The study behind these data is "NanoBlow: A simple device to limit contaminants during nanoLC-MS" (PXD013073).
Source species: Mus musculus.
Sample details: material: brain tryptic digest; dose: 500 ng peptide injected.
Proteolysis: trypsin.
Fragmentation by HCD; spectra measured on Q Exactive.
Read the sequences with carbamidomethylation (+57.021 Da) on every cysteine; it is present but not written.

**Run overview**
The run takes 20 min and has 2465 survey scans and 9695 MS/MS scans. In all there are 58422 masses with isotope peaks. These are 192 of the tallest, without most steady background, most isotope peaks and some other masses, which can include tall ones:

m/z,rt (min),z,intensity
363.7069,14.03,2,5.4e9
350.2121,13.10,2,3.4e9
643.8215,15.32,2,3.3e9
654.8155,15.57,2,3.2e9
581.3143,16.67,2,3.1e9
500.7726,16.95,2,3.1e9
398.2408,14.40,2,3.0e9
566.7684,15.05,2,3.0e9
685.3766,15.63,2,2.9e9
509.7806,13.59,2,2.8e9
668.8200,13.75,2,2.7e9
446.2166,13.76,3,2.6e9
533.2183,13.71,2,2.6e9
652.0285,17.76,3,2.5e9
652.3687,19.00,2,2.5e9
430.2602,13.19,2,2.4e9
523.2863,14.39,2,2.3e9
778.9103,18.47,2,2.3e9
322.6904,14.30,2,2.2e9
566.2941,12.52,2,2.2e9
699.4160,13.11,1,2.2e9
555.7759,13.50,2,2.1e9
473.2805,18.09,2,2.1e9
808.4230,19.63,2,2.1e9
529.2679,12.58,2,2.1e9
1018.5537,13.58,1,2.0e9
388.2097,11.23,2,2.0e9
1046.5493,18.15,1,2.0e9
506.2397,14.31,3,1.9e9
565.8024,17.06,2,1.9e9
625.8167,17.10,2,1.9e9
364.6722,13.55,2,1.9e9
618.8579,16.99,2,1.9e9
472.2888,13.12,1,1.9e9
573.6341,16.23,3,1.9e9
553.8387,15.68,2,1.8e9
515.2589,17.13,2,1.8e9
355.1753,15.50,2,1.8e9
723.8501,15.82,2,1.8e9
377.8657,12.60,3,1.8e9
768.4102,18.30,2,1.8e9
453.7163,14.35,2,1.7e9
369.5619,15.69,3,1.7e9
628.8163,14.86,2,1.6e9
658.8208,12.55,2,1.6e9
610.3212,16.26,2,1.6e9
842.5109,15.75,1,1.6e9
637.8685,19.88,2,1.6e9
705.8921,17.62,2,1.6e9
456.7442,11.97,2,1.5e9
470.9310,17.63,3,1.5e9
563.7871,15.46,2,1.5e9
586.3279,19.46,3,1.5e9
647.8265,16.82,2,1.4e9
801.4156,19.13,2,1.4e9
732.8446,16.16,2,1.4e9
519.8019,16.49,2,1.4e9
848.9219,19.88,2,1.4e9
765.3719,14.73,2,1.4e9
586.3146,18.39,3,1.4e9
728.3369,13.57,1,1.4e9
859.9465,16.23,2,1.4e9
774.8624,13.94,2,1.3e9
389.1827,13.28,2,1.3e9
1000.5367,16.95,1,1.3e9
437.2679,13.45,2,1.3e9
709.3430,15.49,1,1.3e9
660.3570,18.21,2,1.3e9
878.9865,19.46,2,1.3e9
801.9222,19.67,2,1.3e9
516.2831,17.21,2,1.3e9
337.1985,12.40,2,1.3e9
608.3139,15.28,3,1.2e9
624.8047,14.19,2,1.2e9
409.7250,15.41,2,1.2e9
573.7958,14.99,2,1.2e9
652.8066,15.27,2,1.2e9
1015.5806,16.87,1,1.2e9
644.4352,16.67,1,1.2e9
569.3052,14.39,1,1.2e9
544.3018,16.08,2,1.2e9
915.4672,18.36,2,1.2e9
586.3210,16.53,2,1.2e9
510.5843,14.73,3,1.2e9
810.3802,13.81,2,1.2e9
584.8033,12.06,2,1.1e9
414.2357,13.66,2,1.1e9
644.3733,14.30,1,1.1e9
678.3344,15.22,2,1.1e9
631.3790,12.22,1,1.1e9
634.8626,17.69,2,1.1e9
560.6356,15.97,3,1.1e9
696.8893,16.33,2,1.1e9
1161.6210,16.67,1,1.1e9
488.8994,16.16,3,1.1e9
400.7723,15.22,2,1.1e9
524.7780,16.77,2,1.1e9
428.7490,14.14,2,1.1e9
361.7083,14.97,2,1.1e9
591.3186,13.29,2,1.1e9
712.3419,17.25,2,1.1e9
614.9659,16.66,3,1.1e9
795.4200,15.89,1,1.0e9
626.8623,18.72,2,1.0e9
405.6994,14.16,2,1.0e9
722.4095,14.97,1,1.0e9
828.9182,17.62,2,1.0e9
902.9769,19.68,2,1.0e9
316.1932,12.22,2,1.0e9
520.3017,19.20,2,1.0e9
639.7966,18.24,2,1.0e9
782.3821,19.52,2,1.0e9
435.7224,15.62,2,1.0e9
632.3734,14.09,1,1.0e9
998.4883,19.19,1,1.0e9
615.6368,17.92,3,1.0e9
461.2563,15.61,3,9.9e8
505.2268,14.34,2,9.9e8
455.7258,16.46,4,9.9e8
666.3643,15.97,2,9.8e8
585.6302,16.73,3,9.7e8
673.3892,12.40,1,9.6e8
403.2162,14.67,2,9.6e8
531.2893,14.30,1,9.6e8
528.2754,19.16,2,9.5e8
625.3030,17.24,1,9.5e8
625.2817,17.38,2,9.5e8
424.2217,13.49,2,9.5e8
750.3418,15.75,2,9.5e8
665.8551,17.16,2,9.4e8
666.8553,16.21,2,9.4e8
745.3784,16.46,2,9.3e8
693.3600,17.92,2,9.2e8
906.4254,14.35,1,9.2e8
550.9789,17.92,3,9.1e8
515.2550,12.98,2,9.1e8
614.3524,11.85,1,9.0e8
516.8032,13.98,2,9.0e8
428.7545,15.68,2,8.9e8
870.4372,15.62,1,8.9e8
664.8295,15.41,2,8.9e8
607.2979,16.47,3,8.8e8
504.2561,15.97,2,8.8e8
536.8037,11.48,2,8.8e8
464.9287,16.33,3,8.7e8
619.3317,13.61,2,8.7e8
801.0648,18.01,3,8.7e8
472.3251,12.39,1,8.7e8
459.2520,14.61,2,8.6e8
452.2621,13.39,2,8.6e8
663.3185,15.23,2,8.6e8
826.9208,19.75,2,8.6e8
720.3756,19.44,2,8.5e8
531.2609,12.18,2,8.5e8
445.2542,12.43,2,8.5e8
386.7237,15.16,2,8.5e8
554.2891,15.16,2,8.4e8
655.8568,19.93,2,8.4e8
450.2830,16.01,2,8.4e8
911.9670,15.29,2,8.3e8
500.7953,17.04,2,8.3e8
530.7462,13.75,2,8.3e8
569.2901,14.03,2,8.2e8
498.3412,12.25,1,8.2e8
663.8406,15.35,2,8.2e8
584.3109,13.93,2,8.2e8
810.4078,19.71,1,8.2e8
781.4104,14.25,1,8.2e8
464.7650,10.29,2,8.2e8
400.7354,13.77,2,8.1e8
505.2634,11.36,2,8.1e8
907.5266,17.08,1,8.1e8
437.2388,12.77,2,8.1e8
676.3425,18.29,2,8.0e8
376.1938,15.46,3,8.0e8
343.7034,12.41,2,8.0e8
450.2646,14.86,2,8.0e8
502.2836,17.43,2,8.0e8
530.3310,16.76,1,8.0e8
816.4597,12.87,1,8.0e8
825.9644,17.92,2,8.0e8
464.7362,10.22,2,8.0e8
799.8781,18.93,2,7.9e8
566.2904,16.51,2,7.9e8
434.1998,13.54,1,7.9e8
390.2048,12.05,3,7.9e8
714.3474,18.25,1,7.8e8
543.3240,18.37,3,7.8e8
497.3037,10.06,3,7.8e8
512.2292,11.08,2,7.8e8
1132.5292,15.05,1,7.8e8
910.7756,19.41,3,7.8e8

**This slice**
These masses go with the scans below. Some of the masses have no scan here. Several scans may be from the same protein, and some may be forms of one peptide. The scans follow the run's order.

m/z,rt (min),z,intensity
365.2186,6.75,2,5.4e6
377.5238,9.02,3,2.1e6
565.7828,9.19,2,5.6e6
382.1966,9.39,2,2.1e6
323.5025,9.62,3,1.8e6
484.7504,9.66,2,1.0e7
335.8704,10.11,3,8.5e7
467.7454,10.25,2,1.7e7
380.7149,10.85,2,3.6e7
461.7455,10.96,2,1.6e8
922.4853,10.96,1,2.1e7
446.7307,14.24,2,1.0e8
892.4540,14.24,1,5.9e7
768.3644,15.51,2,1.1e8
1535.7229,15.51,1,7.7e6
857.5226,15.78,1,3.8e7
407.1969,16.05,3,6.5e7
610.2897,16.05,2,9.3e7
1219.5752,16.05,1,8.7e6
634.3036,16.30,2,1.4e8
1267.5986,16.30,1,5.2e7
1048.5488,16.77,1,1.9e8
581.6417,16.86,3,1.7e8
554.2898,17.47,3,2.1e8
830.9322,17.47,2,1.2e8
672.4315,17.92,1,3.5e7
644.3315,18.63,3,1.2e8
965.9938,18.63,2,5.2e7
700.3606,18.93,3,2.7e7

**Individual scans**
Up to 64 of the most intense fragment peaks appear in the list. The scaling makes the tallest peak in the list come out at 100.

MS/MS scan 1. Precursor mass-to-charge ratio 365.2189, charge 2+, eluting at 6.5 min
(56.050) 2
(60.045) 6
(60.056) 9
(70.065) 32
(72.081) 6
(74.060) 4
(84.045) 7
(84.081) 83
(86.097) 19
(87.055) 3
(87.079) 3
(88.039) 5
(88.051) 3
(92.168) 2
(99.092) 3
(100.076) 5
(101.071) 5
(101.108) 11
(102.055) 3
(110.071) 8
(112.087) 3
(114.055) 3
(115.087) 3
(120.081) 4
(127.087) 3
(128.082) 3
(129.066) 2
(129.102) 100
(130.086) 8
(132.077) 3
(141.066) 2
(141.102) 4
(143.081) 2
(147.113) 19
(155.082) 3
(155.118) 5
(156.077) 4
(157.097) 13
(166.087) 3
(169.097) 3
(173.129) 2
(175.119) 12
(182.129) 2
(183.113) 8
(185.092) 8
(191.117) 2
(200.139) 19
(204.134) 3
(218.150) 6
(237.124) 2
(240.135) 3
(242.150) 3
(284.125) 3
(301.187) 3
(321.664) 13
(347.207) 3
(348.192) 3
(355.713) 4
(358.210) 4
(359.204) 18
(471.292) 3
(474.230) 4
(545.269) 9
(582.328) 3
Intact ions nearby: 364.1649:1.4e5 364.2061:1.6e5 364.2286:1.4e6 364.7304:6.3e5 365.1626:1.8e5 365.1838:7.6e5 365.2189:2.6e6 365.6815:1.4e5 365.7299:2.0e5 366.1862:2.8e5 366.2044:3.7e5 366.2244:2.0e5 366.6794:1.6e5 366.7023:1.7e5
Fragment matches: -
Proposed peptide: not identified

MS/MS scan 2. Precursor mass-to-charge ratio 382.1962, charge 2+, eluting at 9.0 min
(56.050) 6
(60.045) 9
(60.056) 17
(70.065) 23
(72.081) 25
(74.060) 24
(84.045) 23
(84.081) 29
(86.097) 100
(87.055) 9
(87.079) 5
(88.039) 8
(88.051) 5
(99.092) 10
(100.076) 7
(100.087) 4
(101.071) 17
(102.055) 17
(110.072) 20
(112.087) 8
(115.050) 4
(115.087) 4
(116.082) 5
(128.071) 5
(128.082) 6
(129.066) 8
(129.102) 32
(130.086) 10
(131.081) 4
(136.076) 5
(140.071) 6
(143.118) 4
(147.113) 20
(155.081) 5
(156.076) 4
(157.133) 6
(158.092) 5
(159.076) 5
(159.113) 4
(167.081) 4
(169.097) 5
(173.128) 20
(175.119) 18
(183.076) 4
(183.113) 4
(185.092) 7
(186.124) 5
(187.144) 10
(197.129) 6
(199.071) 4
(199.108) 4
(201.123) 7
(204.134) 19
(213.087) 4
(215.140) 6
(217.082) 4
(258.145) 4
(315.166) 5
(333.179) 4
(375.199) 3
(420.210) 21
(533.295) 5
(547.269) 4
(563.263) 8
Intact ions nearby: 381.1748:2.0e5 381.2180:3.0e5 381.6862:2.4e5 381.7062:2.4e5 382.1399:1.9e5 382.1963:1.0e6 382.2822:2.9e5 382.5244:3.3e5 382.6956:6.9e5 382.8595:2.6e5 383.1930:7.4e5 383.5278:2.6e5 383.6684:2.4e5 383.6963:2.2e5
Fragment matches: 147.11 y1 +K, 204.13 y2 +G, 333.18 y3 +E, 420.21 y4 +S, 533.30 y5 +I, 129.10 y1-18, 130.09 y1-17, 186.12 y2-18, 315.17 y3-18, 258.15 y5-18^2+, 213.09 b2-18, 102.06 a1, 60.05 Imm-S, 74.06 Imm-T, 84.05 Imm-E-18, 84.08 Imm-K-17, 86.10 Imm-L/I
Proposed peptide: ETISEGK (99%)
Source protein: Myelin-oligodendrocyte glycoprotein (Mog, Q61885)

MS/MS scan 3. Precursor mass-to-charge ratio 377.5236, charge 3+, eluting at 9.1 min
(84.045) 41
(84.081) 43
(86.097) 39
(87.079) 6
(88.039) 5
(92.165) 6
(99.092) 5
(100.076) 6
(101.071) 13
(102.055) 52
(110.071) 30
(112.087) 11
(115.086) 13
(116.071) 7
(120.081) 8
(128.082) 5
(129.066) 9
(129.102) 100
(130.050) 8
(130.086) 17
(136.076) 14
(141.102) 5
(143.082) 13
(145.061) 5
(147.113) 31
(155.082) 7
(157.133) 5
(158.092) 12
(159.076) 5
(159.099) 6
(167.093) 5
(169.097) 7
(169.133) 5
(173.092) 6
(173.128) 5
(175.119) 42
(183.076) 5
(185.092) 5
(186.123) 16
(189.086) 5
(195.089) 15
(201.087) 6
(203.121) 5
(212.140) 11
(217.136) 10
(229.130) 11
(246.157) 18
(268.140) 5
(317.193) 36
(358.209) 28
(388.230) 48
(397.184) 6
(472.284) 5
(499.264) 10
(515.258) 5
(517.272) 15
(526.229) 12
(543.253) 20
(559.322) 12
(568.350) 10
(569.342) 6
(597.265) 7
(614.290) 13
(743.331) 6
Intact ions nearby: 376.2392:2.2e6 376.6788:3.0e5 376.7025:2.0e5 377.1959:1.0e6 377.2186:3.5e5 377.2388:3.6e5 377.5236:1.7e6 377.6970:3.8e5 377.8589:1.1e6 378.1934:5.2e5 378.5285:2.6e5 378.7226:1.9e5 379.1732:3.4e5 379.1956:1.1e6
Fragment matches: 175.12 y1 +R, 246.16 y2 +A, 317.19 y3 +A, 159.10 y3^2+, 388.23 y4 +A, 517.27 y5 +E, 543.25 b4, 614.29 b5 +A, 743.33 b6 +E, 158.09 y1-17, 229.13 y2-17, 499.26 y5-18, 268.14 b2-17, 397.18 b3-17, 526.23 b4-17, 597.27 b5-17, 101.07 a1, 515.26 a4, 84.05 Imm-E-18, 102.06 Imm-E, 112.09 Imm-R-17
Proposed peptide: QREEAEAAAR (99%)
Source protein: Neurofilament heavy polypeptide (Nefh, P19246)

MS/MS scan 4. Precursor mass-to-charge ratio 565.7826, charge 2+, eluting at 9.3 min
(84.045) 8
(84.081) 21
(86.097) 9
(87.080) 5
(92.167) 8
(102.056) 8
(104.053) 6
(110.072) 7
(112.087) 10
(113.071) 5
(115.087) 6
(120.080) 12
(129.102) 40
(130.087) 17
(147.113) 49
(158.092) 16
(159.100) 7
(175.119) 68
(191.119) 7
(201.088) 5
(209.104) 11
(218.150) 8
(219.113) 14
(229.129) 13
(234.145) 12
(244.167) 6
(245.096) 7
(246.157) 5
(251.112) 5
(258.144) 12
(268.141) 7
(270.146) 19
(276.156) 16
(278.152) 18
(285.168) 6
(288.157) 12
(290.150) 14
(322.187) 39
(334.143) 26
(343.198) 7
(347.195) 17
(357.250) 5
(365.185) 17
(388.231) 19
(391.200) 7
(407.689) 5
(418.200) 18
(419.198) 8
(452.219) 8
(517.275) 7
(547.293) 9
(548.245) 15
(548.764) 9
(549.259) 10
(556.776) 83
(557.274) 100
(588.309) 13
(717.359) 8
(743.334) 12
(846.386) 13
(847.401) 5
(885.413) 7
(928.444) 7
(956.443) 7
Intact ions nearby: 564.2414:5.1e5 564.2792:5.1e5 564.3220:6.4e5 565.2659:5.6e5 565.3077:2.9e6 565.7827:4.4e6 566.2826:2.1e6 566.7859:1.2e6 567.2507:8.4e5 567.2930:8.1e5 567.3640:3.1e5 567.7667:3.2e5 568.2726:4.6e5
Same neutral mass as scan 3, in a different charge state and at about the same time. Shared peaks include scan 3's b6, y1, y2, y4 and y5.
Fragment matches: 175.12 y1 +R, 246.16 y2 +A, 388.23 y4 +AA, 517.28 y5 +E, 588.31 y6 +A, 717.36 y7 +E, 846.39 y8 +E, 285.17 b2 +QR, 743.33 b6, 407.69 b7^2+ +A, 885.41 b8 +A, 956.44 b9 +A, 158.09 y1-17, 229.13 y2-17, 268.14 b2-17, 928.44 a9, 556.78 precursor-18^2+, 557.27 precursor-17^2+, 84.05 Imm-E-18, 102.06 Imm-E, 112.09 Imm-R-17
Proposed peptide: QREEAEAAAR (99%)
Source protein: Neurofilament heavy polypeptide (Nefh, P19246)

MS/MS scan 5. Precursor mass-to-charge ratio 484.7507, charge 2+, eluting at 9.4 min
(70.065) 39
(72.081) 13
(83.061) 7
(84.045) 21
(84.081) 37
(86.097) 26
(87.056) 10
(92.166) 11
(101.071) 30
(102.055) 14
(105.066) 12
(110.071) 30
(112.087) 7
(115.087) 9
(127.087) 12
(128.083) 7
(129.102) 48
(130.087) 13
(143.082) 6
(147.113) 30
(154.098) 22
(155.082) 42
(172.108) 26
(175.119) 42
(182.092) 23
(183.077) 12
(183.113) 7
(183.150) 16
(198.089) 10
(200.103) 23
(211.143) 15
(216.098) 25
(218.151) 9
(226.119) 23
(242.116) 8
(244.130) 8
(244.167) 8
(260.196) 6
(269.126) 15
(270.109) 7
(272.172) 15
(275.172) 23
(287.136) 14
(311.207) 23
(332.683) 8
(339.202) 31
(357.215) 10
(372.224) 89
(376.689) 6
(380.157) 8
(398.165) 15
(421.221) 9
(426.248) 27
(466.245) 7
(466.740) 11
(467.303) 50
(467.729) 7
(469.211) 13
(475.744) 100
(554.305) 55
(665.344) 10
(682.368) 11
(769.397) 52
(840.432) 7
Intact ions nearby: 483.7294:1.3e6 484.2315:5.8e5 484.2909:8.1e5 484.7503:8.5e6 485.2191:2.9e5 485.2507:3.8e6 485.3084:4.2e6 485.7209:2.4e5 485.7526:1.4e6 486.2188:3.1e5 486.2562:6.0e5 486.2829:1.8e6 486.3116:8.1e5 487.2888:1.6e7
Fragment matches: 175.12 y1 +R, 272.17 y2 +P, 426.25 y4 +PG, 554.31 y6 +AG, 682.37 y7 +Q, 769.40 y8 +S, 840.43 y9 +A, 200.10 b2 +QA, 287.14 b3 +S, 466.25 y5-17, 665.34 y7-17, 376.69 y8-17^2+, 182.09 b2-18, 183.08 b2-17, 269.13 b3-18, 270.11 b3-17, 398.17 b4-17, 469.21 b5-17, 101.07 a1, 172.11 a2, 475.74 precursor-18^2+, 127.09 int(GP-28), 155.08 int(GP), 198.09 int(SQ-18), 216.10 int(SQ), 226.12 int(AGP), 70.07 Imm-P, 84.05 Imm-Q-17, 112.09 Imm-R-17
Proposed peptide: QASQAGPGPR (99%)
Source protein: Synapsin-1 (Syn1, O88935)

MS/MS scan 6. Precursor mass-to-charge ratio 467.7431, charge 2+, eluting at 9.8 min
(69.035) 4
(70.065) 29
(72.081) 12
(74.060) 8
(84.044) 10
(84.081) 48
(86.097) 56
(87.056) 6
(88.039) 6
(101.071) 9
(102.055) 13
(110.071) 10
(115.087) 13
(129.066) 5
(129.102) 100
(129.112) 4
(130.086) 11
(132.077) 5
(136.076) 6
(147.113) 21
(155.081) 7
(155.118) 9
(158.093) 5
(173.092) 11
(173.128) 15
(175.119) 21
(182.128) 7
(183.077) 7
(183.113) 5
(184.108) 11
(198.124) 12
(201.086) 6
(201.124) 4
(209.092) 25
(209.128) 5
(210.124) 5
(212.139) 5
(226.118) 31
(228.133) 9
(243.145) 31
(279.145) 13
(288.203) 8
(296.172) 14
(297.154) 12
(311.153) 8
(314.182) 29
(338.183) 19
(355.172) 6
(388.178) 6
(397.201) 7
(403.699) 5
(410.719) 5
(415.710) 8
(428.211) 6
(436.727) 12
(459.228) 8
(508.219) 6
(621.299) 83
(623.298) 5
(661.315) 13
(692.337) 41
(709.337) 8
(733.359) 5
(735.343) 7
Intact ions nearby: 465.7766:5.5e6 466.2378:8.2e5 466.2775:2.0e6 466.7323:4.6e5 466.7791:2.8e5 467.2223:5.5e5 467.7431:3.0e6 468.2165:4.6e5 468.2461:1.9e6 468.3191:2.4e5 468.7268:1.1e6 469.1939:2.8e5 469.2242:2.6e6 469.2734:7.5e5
Fragment matches: 175.12 y1 +R, 338.18 y2 +Y, 621.30 y5 +PGE, 311.15 y5^2+, 692.34 y6 +A, 410.72 y7^2+ +K, 243.15 b2 +NK, 314.18 b3 +A, 158.09 y1-17, 226.12 b2-17, 296.17 b3-18, 297.15 b3-17, 87.06 a1, 459.23 precursor-17^2+, 70.07 Imm-P, 84.04 Imm-E-18, 84.08 Imm-K-17, 102.06 Imm-E, 129.11 Imm-R, 136.08 Imm-Y
Proposed peptide: NKAPGEYR (99%)
Source protein: Syntaxin-binding protein 1 (Stxbp1, O08599)

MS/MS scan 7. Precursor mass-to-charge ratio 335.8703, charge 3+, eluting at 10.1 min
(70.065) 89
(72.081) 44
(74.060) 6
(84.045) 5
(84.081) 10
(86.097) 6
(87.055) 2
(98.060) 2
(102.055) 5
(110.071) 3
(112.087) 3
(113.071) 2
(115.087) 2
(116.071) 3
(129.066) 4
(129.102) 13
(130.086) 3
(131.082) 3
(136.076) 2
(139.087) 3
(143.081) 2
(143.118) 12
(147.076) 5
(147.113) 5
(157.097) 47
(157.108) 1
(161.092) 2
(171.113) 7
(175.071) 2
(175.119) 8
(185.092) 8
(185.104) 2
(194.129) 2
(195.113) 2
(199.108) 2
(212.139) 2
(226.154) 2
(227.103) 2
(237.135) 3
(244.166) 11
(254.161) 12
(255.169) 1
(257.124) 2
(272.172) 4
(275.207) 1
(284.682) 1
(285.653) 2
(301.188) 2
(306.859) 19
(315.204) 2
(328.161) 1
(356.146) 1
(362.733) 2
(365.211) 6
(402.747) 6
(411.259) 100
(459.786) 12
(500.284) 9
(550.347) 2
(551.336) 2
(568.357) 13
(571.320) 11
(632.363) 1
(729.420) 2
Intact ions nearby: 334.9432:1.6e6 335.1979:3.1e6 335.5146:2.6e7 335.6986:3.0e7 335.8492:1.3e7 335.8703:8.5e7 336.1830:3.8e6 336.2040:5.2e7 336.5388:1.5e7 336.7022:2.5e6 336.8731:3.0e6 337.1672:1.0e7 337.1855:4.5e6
Fragment matches: 175.12 y1 +R, 272.17 y2 +P, 568.36 y5 +PAK, 284.68 y5^2+, 362.73 y6^2+ +R, 411.26 y7^2+ +P, 459.79 y8^2+ +P, 306.86 y8^3+, 185.09 b2 +SP, 157.11 y1-18, 254.16 y2-18, 551.34 y5-17, 402.75 y7-17^2+, 157.10 a2, 195.11 int(PP), 226.15 int(KP), 550.35 int(PRPAK), 70.07 Imm-P, 84.08 Imm-K-17, 112.09 Imm-R-17
Proposed peptide: SPPRPAKPR (95%)
Source protein: Myelin-associated oligodendrocyte basic protein (Mobp, Q9D2P8)

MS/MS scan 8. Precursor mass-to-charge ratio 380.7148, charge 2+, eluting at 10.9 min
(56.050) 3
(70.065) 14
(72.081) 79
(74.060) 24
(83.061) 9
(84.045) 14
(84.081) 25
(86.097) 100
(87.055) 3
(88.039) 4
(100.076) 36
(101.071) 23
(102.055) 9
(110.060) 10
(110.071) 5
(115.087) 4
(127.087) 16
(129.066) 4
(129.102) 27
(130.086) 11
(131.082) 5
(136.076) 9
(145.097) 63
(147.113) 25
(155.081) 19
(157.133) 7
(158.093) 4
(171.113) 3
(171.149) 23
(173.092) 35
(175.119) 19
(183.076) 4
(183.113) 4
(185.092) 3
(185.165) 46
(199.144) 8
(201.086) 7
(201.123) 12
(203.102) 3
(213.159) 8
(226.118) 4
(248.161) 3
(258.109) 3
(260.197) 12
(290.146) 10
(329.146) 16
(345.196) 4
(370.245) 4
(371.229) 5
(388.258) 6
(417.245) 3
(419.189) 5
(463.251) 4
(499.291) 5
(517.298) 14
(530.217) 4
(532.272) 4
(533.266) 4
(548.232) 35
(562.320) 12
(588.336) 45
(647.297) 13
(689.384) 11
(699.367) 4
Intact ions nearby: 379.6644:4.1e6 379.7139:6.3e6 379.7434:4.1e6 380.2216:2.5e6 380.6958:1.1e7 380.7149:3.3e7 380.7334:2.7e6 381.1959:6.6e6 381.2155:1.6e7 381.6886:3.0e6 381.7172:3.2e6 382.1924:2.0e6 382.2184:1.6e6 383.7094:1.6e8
Fragment matches: 147.11 y1 +K, 260.20 y2 +L, 388.26 y3 +Q, 517.30 y4 +E, 588.34 y5 +A, 689.38 y6 +T, 345.20 y6^2+, 173.09 b2 +AT, 129.10 y1-18, 130.09 y1-17, 370.25 y3-18, 371.23 y3-17, 499.29 y4-18, 155.08 b2-18, 226.12 b3-18, 145.10 a2, 329.15 int(AEQ), 74.06 Imm-T, 84.05 Imm-E-18, 84.08 Imm-K-17, 86.10 Imm-L/I, 101.07 Imm-Q, 102.06 Imm-E
Proposed peptide: ATAEQLK (99%)
Source protein: Albumin (Alb, P07724)

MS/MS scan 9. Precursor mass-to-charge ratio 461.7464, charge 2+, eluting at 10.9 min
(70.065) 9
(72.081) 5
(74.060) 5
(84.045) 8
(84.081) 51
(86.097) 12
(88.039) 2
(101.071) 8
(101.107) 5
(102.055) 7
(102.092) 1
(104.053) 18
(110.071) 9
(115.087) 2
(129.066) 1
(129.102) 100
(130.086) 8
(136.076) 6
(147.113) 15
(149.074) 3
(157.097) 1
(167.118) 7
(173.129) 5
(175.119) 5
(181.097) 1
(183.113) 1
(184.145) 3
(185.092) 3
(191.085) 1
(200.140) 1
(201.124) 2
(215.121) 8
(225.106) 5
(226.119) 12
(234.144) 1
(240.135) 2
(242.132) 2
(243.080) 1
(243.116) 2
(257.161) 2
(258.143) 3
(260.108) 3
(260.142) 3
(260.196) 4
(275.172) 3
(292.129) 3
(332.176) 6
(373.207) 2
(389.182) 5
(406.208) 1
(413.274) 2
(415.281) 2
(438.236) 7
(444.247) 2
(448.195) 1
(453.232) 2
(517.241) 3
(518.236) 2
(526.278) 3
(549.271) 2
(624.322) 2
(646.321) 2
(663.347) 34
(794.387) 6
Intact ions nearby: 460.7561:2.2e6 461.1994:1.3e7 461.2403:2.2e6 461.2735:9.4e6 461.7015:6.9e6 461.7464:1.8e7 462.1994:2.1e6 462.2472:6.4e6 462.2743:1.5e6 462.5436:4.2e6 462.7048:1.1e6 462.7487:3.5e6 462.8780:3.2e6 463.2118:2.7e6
Fragment matches: 147.11 y1 +K, 275.17 y2 +Q, 438.24 y3 +Y, 663.35 y5 +PQ, 332.18 y5^2+, 794.39 y6 +M, 260.14 b2 +KM, 129.10 y1-18, 130.09 y1-17, 257.16 y2-18, 258.14 y2-17, 549.27 y4-17, 646.32 y5-17, 389.18 y6-17^2+, 242.13 b2-18, 243.12 b2-17, 101.11 a1, 453.23 precursor-17^2+, 517.24 int(PQYQ), 70.07 Imm-P, 84.05 Imm-Q-17, 84.08 Imm-K-17, 101.07 Imm-Q, 104.05 Imm-M, 136.08 Imm-Y
Proposed peptide: KMPQYQK (99%)
Source protein: Syntaxin-binding protein 1 (Stxbp1, O08599) (or a close relative)

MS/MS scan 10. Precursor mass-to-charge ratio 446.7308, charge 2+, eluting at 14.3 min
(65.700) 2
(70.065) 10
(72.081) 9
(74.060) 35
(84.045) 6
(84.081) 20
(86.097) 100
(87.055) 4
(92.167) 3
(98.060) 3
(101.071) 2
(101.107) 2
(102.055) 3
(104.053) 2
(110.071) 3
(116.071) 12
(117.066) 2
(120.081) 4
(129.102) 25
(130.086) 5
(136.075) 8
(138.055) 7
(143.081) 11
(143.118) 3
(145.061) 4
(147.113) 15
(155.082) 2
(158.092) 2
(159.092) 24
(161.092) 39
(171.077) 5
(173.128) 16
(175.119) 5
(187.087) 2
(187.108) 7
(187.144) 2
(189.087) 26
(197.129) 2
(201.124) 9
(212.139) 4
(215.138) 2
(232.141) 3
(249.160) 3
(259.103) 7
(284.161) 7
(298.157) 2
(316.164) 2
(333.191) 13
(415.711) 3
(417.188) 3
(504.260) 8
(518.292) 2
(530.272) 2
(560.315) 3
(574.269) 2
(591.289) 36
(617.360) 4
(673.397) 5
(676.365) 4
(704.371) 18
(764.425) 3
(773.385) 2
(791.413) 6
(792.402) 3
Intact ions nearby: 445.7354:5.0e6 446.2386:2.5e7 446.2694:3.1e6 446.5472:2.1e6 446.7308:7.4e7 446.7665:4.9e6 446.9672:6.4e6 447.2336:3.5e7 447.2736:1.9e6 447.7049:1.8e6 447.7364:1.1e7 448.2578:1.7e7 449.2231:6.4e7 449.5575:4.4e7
Fragment matches: 147.11 y1 +K, 333.19 y2 +W, 504.26 y4 +GN, 591.29 y5 +S, 704.37 y6 +I, 791.41 y7 +S, 189.09 b2 +TS, 129.10 y1-18, 130.09 y1-17, 316.16 y2-17, 574.27 y5-17, 773.39 y7-18, 171.08 b2-18, 284.16 b3-18, 74.06 a1, 161.09 a2, 117.07 int(SG-28), 145.06 int(SG), 173.13 int(SI-28), 201.12 int(SI), 259.10 int(SGN), 84.08 Imm-K-17, 86.10 Imm-L/I, 87.06 Imm-N, 101.11 Imm-K, 159.09 Imm-W
Proposed peptide: TSISGNWK (99%)
Source protein: Synapsin-2 (Syn2, Q64332) (or a close relative)

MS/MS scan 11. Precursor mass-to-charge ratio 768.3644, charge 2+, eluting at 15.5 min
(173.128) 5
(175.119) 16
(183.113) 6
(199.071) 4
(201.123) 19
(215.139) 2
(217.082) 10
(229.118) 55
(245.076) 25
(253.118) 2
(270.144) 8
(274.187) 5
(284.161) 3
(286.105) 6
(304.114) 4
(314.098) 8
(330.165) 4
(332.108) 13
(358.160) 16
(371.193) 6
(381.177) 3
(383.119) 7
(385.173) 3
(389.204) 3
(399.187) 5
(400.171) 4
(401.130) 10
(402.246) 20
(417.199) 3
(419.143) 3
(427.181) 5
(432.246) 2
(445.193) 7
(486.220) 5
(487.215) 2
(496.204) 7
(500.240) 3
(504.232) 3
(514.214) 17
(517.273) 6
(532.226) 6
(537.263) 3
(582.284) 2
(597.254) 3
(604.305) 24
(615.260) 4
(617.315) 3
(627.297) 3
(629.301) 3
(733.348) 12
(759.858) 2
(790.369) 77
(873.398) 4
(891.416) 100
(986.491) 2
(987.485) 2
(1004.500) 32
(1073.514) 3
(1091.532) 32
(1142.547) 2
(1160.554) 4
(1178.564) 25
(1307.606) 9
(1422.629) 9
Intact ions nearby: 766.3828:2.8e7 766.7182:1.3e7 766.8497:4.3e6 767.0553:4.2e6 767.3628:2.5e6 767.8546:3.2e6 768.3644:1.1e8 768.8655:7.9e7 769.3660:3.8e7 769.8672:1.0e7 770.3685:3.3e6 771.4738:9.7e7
Fragment matches: 175.12 y1 +R, 274.19 y2 +V, 402.25 y3 +Q, 517.27 y4 +D, 604.31 y5 +S, 733.35 y6 +E, 790.37 y7 +G, 891.42 y8 +T, 1004.50 y9 +L, 1091.53 y10 +S, 1178.56 y11 +S, 1307.61 y12 +E, 1422.63 y13 +D, 229.12 b2 +ID, 358.16 b3 +E, 445.19 b4 +S, 532.23 b5 +S, 873.40 y8-18, 986.49 y9-18, 1073.51 y10-18, 537.26 y10-18^2+, 1160.55 y11-18, 427.18 b4-18, 514.21 b5-18, 627.30 b6-18, 201.12 a2, 330.17 a3, 417.20 a4, 504.23 a5, 199.07 int(ES-18), 215.14 int(LT), 217.08 int(ES), 245.08 int(DE), 286.11 int(ESS-18), 304.11 int(ESS), 314.10 int(DES-18), 332.11 int(DES), 389.20 int(SSLT), 419.14 int(DESS)
Proposed peptide: IDESSLTGESDQVR (99%)
Source protein: Plasma membrane calcium-transporting ATPase 2 (Atp2b2, Q9R0K7)

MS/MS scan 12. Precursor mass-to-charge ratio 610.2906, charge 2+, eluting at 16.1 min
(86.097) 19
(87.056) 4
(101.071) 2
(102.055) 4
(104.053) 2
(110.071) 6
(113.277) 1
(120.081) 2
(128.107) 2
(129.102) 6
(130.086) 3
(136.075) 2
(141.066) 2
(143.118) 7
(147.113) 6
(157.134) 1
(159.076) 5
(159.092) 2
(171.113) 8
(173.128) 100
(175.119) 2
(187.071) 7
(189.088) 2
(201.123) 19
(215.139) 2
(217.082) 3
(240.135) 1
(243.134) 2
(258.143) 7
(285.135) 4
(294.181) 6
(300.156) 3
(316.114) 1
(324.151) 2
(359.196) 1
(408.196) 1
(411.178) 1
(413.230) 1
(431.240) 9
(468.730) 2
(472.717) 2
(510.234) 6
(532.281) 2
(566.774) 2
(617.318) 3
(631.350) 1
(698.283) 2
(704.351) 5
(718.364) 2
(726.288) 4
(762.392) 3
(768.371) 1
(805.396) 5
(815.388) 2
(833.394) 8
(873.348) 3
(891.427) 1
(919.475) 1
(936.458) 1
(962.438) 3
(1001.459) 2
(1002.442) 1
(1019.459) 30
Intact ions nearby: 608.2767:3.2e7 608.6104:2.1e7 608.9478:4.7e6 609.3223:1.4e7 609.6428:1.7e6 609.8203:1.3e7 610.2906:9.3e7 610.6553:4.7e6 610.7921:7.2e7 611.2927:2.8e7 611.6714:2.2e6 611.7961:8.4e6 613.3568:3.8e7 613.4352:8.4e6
Fragment matches: 147.11 y1 +K, 294.18 y2 +F, 431.24 y3 +H, 617.32 y4 +W, 704.35 y5 +S, 833.39 y6 +E, 962.44 y7 +E, 1019.46 y8 +G, 510.23 y8^2+, 566.77 y9^2+ +L, 201.12 b2 +SL, 258.14 b3 +G, 129.10 y1-18, 130.09 y1-17, 413.23 y3-18, 815.39 y6-18, 408.20 y6-18^2+, 472.72 y7-18^2+, 240.14 b3-18, 173.13 a2, 143.12 int(LG-28), 159.08 int(GE-28), 171.11 int(LG), 187.07 int(GE), 189.09 int(ES-28), 217.08 int(ES), 285.14 int(HF), 300.16 int(LGE), 316.11 int(GEE), 411.18 int(SWH), 86.10 Imm-L/I, 102.06 Imm-E, 110.07 Imm-H, 120.08 Imm-F, 159.09 Imm-W
Proposed peptide: SLGEESWHFK (99%)
Source protein: Neural cell adhesion molecule 1 (Ncam1, P13595)

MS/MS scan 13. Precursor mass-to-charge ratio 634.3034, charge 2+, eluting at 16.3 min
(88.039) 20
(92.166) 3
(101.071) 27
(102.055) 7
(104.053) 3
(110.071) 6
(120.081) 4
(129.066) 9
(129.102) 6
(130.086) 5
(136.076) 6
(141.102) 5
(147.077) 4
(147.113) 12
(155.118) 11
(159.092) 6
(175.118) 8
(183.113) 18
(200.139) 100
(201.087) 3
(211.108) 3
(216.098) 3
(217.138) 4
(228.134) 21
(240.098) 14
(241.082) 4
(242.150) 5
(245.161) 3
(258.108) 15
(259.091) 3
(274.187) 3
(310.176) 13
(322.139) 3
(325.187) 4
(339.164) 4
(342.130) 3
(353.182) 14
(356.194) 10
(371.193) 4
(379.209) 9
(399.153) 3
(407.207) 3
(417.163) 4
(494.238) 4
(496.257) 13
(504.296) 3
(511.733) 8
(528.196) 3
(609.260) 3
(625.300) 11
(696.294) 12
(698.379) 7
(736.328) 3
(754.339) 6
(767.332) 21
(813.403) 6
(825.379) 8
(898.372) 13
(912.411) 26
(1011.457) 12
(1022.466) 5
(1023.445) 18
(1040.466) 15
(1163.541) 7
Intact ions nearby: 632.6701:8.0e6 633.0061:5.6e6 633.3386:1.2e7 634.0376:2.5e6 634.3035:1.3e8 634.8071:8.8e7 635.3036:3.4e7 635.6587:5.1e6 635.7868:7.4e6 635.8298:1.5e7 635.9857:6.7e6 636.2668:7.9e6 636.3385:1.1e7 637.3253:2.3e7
Fragment matches: 147.11 y1 +K, 310.18 y2 +Y, 496.26 y3 +W, 625.30 y4 +E, 754.34 y5 +E, 825.38 y6 +A, 912.41 y7 +S, 1040.47 y8 +Q, 228.13 b2 +NL, 356.19 b3 +Q, 129.10 y1-18, 130.09 y1-17, 736.33 y5-18, 1022.47 y8-18, 1023.45 y8-17, 511.73 y8-18^2+, 211.11 b2-17, 339.16 b3-17, 200.14 a2, 201.09 int(AE), 216.10 int(QS), 241.08 int(EE-18), 242.15 int(LQ), 259.09 int(EE), 417.16 int(SAEE), 101.07 Imm-Q, 102.06 Imm-E, 136.08 Imm-Y, 159.09 Imm-W
Proposed peptide: NLQSAEEWYK (99%)
Source protein: Alpha-internexin (Ina, P46660)

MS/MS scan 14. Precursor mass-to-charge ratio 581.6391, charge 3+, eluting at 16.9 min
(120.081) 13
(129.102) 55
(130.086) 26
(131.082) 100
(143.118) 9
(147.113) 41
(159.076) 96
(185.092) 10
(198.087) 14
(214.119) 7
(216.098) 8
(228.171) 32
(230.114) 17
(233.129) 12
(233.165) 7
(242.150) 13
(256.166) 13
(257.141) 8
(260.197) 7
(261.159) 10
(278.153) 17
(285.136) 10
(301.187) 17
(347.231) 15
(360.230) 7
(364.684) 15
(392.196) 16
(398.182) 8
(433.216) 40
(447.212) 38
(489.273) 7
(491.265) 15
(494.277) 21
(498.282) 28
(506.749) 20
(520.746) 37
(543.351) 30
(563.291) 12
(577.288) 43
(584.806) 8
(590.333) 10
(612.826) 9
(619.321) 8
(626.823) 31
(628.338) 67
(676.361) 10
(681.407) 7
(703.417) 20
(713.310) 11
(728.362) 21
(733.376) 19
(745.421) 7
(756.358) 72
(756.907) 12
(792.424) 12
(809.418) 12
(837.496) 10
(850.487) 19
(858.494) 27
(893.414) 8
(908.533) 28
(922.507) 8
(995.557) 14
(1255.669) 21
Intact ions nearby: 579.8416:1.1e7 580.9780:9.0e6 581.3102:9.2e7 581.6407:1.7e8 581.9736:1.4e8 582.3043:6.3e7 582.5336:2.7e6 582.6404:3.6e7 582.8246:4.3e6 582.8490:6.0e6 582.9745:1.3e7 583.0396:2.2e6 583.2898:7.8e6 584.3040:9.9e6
Fragment matches: 147.11 y1 +K, 278.15 y2 +M, 392.20 y3 +N, 491.27 y4 +V, 590.33 y5 +V, 703.42 y6 +L, 850.49 y7 +F, 494.28 y8^2+ +H, 433.22 b3 +FRE, 756.36 b5 +WH, 893.41 b6 +H, 447.21 b6^2+, 520.75 b7^2+ +F, 577.29 b8^2+ +L, 626.82 b9^2+ +V, 676.36 b10^2+ +V, 733.38 b11^2+ +N, 129.10 y1-18, 130.09 y1-17, 728.36 a5, 360.23 int(FLV), 120.08 Imm-F
Proposed peptide: FREWHHFLVVNMK (99%)
Source protein: Phosphatidylethanolamine-binding protein 1 (Pebp1, P70296)

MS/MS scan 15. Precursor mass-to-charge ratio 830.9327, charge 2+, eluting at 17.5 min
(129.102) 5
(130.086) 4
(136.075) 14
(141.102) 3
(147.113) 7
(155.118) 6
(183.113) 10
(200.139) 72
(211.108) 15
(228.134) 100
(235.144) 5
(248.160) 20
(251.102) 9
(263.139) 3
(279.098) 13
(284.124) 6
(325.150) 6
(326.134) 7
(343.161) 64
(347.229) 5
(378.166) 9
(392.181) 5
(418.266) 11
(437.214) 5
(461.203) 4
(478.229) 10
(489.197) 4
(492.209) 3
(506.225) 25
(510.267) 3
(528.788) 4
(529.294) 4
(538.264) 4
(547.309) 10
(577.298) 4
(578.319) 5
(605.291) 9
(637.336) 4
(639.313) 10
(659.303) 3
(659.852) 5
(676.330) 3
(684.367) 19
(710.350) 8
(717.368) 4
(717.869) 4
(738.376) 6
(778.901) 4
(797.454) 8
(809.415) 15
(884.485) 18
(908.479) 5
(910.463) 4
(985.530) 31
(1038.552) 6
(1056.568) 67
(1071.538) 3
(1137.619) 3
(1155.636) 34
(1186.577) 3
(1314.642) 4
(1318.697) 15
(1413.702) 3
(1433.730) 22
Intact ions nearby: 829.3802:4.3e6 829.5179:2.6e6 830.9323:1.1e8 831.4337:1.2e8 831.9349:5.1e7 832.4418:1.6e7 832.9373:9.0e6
Fragment matches: 147.11 y1 +K, 248.16 y2 +T, 347.23 y3 +V, 418.27 y4 +A, 547.31 y5 +E, 684.37 y6 +H, 797.45 y7 +I, 884.49 y8 +S, 985.53 y9 +T, 1056.57 y10 +A, 528.79 y10^2+, 1155.64 y11 +V, 578.32 y11^2+, 1318.70 y12 +Y, 659.85 y12^2+, 1433.73 y13 +D, 717.37 y13^2+, 228.13 b2 +NL, 343.16 b3 +D, 506.23 b4 +Y, 605.29 b5 +V, 676.33 b6 +A, 1314.64 b12, 1413.70 b13 +V, 129.10 y1-18, 130.09 y1-17, 529.29 y5-18, 1038.55 y10-18, 1137.62 y11-18, 211.11 b2-17, 325.15 b3-18, 326.13 b3-17, 489.20 b4-17, 659.30 b6-17, 200.14 a2, 478.23 a4, 577.30 a5, 235.14 int(YV-28), 251.10 int(DY-28), 263.14 int(YV), 279.10 int(DY), 378.17 int(DYV), 392.18 int(LDY), 437.21 int(HEAV), 136.08 Imm-Y, 717.87 y13^2+ M+1
Proposed peptide: NLDYVATSIHEAVTK (99%)
Source protein: Aspartate aminotransferase, cytoplasmic (Got1, P05201)

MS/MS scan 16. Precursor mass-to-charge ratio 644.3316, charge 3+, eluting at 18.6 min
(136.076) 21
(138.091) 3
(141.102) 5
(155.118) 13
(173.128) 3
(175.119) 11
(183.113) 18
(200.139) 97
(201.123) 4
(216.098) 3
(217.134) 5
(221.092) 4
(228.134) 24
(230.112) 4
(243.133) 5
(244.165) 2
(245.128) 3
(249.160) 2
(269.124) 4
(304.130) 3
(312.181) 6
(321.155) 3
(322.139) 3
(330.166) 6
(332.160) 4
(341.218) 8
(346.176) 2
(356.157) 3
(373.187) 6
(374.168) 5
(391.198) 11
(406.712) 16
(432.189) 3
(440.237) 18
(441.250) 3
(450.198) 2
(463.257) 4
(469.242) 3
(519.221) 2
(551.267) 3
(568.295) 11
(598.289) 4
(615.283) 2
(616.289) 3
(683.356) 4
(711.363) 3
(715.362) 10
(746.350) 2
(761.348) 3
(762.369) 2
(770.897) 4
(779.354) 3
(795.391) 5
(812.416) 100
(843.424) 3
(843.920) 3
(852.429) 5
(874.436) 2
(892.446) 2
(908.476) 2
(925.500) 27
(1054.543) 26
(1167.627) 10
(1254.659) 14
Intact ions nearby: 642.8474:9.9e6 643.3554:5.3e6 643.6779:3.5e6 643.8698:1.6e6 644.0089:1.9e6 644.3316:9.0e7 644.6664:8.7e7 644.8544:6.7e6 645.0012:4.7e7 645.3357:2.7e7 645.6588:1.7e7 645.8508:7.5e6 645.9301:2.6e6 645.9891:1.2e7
Fragment matches: 175.12 y1 +R, 312.18 y2 +H, 440.24 y4 +GA, 568.30 y5 +Q, 715.36 y6 +F, 812.42 y7 +P, 406.71 y7^2+, 925.50 y8 +L, 463.26 y8^2+, 1054.54 y9 +E, 1167.63 y10 +L, 1254.66 y11 +S, 770.90 y14^2+ +GTQ, 852.43 y15^2+ +Y, 228.13 b2 +NL, 391.20 b3 +Y, 551.27 y5-17, 795.39 y7-17, 908.48 y8-17, 683.36 y12-17^2+, 843.42 y15-18^2+, 843.92 y15-17^2+, 373.19 b3-18, 374.17 b3-17, 746.35 b7-18, 200.14 a2, 173.13 int(SL-28), 183.11 int(SL-18), 201.12 int(SL), 216.10 int(QS), 217.13 int(PF-28), 221.09 int(YG), 230.11 int(TQ), 243.13 int(LE), 245.13 int(PF), 304.13 int(YGT-18), 322.14 int(YGT), 330.17 int(SLE), 450.20 int(YGTQ), 136.08 Imm-Y
Proposed peptide: NLYGTQSLELPFQGAHR (99%)
Source protein: Myelin-associated glycoprotein (Mag, P20917)

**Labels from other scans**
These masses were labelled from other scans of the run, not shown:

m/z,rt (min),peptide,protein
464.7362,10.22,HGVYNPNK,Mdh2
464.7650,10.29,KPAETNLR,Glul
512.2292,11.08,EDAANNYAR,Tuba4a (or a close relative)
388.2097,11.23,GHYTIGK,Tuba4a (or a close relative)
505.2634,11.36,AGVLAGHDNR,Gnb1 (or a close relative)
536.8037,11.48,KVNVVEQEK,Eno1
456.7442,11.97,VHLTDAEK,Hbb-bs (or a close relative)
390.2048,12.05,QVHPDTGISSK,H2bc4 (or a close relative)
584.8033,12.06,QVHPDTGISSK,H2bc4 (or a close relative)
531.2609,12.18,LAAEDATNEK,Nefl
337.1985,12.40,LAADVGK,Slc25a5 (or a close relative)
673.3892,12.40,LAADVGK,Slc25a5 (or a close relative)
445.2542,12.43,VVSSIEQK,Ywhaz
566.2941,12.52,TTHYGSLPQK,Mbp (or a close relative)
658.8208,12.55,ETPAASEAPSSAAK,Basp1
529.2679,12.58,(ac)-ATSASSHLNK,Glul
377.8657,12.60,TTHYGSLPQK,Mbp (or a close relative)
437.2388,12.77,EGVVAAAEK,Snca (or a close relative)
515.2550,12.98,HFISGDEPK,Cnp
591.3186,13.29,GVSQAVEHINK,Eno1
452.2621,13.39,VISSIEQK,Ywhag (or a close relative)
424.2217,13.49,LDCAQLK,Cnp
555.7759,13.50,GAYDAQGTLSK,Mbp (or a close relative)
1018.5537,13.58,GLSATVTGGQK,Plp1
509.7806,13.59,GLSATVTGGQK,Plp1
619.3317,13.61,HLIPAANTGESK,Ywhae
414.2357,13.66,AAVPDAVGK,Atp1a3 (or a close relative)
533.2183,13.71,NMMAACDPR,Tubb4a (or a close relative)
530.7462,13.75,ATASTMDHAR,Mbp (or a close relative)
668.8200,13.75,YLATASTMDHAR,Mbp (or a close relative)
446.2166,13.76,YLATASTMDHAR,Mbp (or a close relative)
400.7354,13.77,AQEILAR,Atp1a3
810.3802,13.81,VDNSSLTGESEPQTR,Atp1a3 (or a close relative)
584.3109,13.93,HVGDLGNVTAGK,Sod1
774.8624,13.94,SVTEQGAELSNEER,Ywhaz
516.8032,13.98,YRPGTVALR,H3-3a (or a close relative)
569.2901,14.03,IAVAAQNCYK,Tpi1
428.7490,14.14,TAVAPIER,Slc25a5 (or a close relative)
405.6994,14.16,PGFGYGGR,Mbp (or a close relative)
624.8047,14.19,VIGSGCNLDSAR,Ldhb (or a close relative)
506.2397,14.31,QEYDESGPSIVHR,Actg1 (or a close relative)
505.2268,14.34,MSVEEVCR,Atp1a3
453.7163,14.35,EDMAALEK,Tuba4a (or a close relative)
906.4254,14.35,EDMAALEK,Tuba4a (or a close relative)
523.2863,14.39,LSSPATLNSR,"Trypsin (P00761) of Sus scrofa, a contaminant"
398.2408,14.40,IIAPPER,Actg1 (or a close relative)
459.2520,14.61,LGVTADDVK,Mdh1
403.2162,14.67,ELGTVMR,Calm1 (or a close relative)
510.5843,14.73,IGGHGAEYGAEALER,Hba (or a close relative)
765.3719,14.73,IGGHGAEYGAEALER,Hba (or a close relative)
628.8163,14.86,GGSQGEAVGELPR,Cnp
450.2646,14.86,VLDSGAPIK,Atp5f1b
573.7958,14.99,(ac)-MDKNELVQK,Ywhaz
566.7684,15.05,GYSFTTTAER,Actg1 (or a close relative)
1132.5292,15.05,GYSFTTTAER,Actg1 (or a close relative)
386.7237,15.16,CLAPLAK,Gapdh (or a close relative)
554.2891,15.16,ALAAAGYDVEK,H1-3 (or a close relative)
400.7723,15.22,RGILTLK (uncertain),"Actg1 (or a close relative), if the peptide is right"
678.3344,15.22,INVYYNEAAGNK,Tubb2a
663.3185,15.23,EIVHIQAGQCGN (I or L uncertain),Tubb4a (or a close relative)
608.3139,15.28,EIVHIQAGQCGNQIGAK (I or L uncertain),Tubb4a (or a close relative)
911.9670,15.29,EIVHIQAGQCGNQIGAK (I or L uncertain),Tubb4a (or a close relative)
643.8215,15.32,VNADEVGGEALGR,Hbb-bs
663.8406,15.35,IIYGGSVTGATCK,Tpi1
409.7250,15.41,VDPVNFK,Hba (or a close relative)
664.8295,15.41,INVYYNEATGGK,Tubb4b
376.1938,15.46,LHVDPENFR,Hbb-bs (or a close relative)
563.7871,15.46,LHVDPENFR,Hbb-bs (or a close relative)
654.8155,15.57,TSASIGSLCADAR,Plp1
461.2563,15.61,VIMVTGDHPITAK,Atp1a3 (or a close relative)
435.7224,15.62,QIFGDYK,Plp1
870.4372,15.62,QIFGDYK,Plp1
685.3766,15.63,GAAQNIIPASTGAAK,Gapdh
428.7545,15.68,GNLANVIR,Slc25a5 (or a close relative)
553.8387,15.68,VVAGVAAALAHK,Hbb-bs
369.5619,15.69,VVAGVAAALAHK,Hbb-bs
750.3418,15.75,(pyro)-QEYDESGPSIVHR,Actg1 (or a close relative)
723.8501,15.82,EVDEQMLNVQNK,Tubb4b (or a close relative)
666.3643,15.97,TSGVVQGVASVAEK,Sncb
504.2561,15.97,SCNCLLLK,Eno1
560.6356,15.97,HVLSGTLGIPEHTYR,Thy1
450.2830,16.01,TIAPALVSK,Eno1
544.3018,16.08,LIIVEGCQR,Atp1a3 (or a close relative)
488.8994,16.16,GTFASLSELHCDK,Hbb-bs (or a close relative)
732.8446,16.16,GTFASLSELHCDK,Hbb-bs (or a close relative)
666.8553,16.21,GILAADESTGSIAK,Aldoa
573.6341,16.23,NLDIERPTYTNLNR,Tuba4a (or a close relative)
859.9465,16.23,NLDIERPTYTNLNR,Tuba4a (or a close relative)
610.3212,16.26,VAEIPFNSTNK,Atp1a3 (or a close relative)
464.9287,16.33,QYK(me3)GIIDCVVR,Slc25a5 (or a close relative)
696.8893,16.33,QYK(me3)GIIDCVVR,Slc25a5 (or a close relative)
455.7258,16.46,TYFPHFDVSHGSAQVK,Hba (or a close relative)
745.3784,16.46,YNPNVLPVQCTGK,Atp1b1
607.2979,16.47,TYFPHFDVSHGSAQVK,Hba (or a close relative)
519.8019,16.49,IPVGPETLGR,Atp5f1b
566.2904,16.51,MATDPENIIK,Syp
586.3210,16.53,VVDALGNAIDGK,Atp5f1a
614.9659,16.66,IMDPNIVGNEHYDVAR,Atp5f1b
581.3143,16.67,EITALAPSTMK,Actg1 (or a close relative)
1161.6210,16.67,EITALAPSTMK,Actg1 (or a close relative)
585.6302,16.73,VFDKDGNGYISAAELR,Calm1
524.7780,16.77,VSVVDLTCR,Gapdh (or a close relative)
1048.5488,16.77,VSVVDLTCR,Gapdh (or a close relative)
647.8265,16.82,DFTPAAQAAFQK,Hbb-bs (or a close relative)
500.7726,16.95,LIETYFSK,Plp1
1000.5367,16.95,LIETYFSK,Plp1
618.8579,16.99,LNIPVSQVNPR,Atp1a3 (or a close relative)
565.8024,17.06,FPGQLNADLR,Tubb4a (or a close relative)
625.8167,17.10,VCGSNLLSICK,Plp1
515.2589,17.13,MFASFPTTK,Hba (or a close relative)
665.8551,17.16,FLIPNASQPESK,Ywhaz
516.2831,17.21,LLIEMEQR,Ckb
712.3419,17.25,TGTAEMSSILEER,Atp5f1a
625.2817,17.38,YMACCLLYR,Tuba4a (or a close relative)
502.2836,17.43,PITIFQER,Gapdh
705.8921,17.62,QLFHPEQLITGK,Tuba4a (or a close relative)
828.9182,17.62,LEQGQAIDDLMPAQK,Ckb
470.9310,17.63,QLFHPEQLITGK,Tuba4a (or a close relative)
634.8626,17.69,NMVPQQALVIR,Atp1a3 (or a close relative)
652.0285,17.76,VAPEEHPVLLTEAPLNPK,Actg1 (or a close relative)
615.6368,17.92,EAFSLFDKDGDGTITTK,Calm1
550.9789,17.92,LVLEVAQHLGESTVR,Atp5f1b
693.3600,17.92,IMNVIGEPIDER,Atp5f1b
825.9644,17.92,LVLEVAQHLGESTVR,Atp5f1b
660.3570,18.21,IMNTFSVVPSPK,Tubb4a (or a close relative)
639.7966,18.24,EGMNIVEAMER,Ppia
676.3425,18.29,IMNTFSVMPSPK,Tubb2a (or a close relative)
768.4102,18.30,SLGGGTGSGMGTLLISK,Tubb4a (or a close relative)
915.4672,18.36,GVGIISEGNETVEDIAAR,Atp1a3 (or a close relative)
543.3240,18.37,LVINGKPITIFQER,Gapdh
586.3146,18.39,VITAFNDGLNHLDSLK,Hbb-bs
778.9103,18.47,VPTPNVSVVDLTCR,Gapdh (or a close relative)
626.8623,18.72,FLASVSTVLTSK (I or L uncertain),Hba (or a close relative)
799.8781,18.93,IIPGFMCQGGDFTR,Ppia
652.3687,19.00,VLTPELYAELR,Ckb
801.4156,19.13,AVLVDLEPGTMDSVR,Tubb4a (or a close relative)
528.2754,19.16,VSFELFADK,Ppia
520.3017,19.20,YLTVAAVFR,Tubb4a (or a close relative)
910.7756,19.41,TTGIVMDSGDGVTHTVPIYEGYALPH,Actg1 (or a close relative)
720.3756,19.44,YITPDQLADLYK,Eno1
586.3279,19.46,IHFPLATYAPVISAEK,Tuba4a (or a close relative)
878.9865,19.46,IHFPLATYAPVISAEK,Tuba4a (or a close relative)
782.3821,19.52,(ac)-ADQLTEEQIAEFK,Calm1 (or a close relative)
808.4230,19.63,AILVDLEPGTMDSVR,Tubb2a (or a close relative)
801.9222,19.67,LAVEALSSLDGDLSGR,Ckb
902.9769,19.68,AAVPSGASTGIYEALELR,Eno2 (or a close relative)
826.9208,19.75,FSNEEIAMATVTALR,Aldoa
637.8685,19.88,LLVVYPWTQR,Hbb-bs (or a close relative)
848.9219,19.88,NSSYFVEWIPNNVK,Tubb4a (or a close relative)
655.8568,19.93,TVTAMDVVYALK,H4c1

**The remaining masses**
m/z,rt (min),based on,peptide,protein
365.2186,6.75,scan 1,unknown,-
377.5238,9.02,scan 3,QREEAEAAAR,Nefh
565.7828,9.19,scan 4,QREEAEAAAR,Nefh
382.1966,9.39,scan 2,ETISEGK,Mog
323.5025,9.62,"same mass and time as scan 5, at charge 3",QASQAGPGPR,Syn1
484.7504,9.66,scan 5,QASQAGPGPR,Syn1
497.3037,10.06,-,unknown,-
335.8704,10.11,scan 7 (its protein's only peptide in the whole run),SPPRPAKPR,Mobp (rests on one peptide)
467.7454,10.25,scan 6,NKAPGEYR,Stxbp1
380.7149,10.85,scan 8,ATAEQLK,Alb
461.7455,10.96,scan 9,KMPQYQK,Stxbp1 (or a close relative)
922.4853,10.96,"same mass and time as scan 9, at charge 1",KMPQYQK,Stxbp1 (or a close relative)
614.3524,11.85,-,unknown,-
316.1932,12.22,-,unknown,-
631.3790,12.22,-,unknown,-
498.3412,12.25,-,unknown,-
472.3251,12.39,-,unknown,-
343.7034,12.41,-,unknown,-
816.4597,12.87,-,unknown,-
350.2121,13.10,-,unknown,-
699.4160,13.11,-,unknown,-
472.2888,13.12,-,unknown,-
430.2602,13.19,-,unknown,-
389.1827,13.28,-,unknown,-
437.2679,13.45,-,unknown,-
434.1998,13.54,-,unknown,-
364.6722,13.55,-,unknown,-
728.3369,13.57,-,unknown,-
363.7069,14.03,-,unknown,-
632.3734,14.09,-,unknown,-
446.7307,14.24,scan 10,TSISGNWK,Syn2 (or a close relative)
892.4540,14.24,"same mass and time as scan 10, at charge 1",TSISGNWK,Syn2 (or a close relative)
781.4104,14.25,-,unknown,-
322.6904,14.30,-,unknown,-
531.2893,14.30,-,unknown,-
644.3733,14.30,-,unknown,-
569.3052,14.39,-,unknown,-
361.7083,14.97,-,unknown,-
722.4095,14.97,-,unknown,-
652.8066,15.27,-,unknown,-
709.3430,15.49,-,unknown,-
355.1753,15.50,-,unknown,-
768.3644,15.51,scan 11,IDESSLTGESDQVR,Atp2b2
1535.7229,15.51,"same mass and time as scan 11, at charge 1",IDESSLTGESDQVR,Atp2b2
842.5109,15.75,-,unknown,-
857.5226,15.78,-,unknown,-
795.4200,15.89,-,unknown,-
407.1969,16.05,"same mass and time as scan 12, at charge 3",SLGEESWHFK,Ncam1
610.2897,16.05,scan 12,SLGEESWHFK,Ncam1
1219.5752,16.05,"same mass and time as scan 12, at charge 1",SLGEESWHFK,Ncam1
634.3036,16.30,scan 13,NLQSAEEWYK,Ina
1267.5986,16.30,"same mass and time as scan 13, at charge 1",NLQSAEEWYK,Ina
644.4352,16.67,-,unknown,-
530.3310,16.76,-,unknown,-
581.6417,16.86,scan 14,FREWHHFLVVNMK,Pebp1
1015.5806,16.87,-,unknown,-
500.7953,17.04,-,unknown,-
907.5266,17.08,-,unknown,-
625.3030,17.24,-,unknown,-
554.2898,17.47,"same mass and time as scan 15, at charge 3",NLDYVATSIHEAVTK,Got1
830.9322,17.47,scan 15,NLDYVATSIHEAVTK,Got1
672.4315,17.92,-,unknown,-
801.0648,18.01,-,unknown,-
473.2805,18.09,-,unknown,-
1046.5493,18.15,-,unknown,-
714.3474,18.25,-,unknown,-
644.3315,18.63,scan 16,NLYGTQSLELPFQGAHR,Mag
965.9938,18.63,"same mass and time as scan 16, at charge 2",NLYGTQSLELPFQGAHR,Mag
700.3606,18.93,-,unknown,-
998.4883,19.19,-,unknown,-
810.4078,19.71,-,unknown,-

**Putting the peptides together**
- Scans 6 and 9: 2 peptides of Syntaxin-binding protein 1 (Stxbp1, O08599). These scans cover residues 333-339 and 525-532 of its 594 residues. 1 of the peptides could also come from a close relative.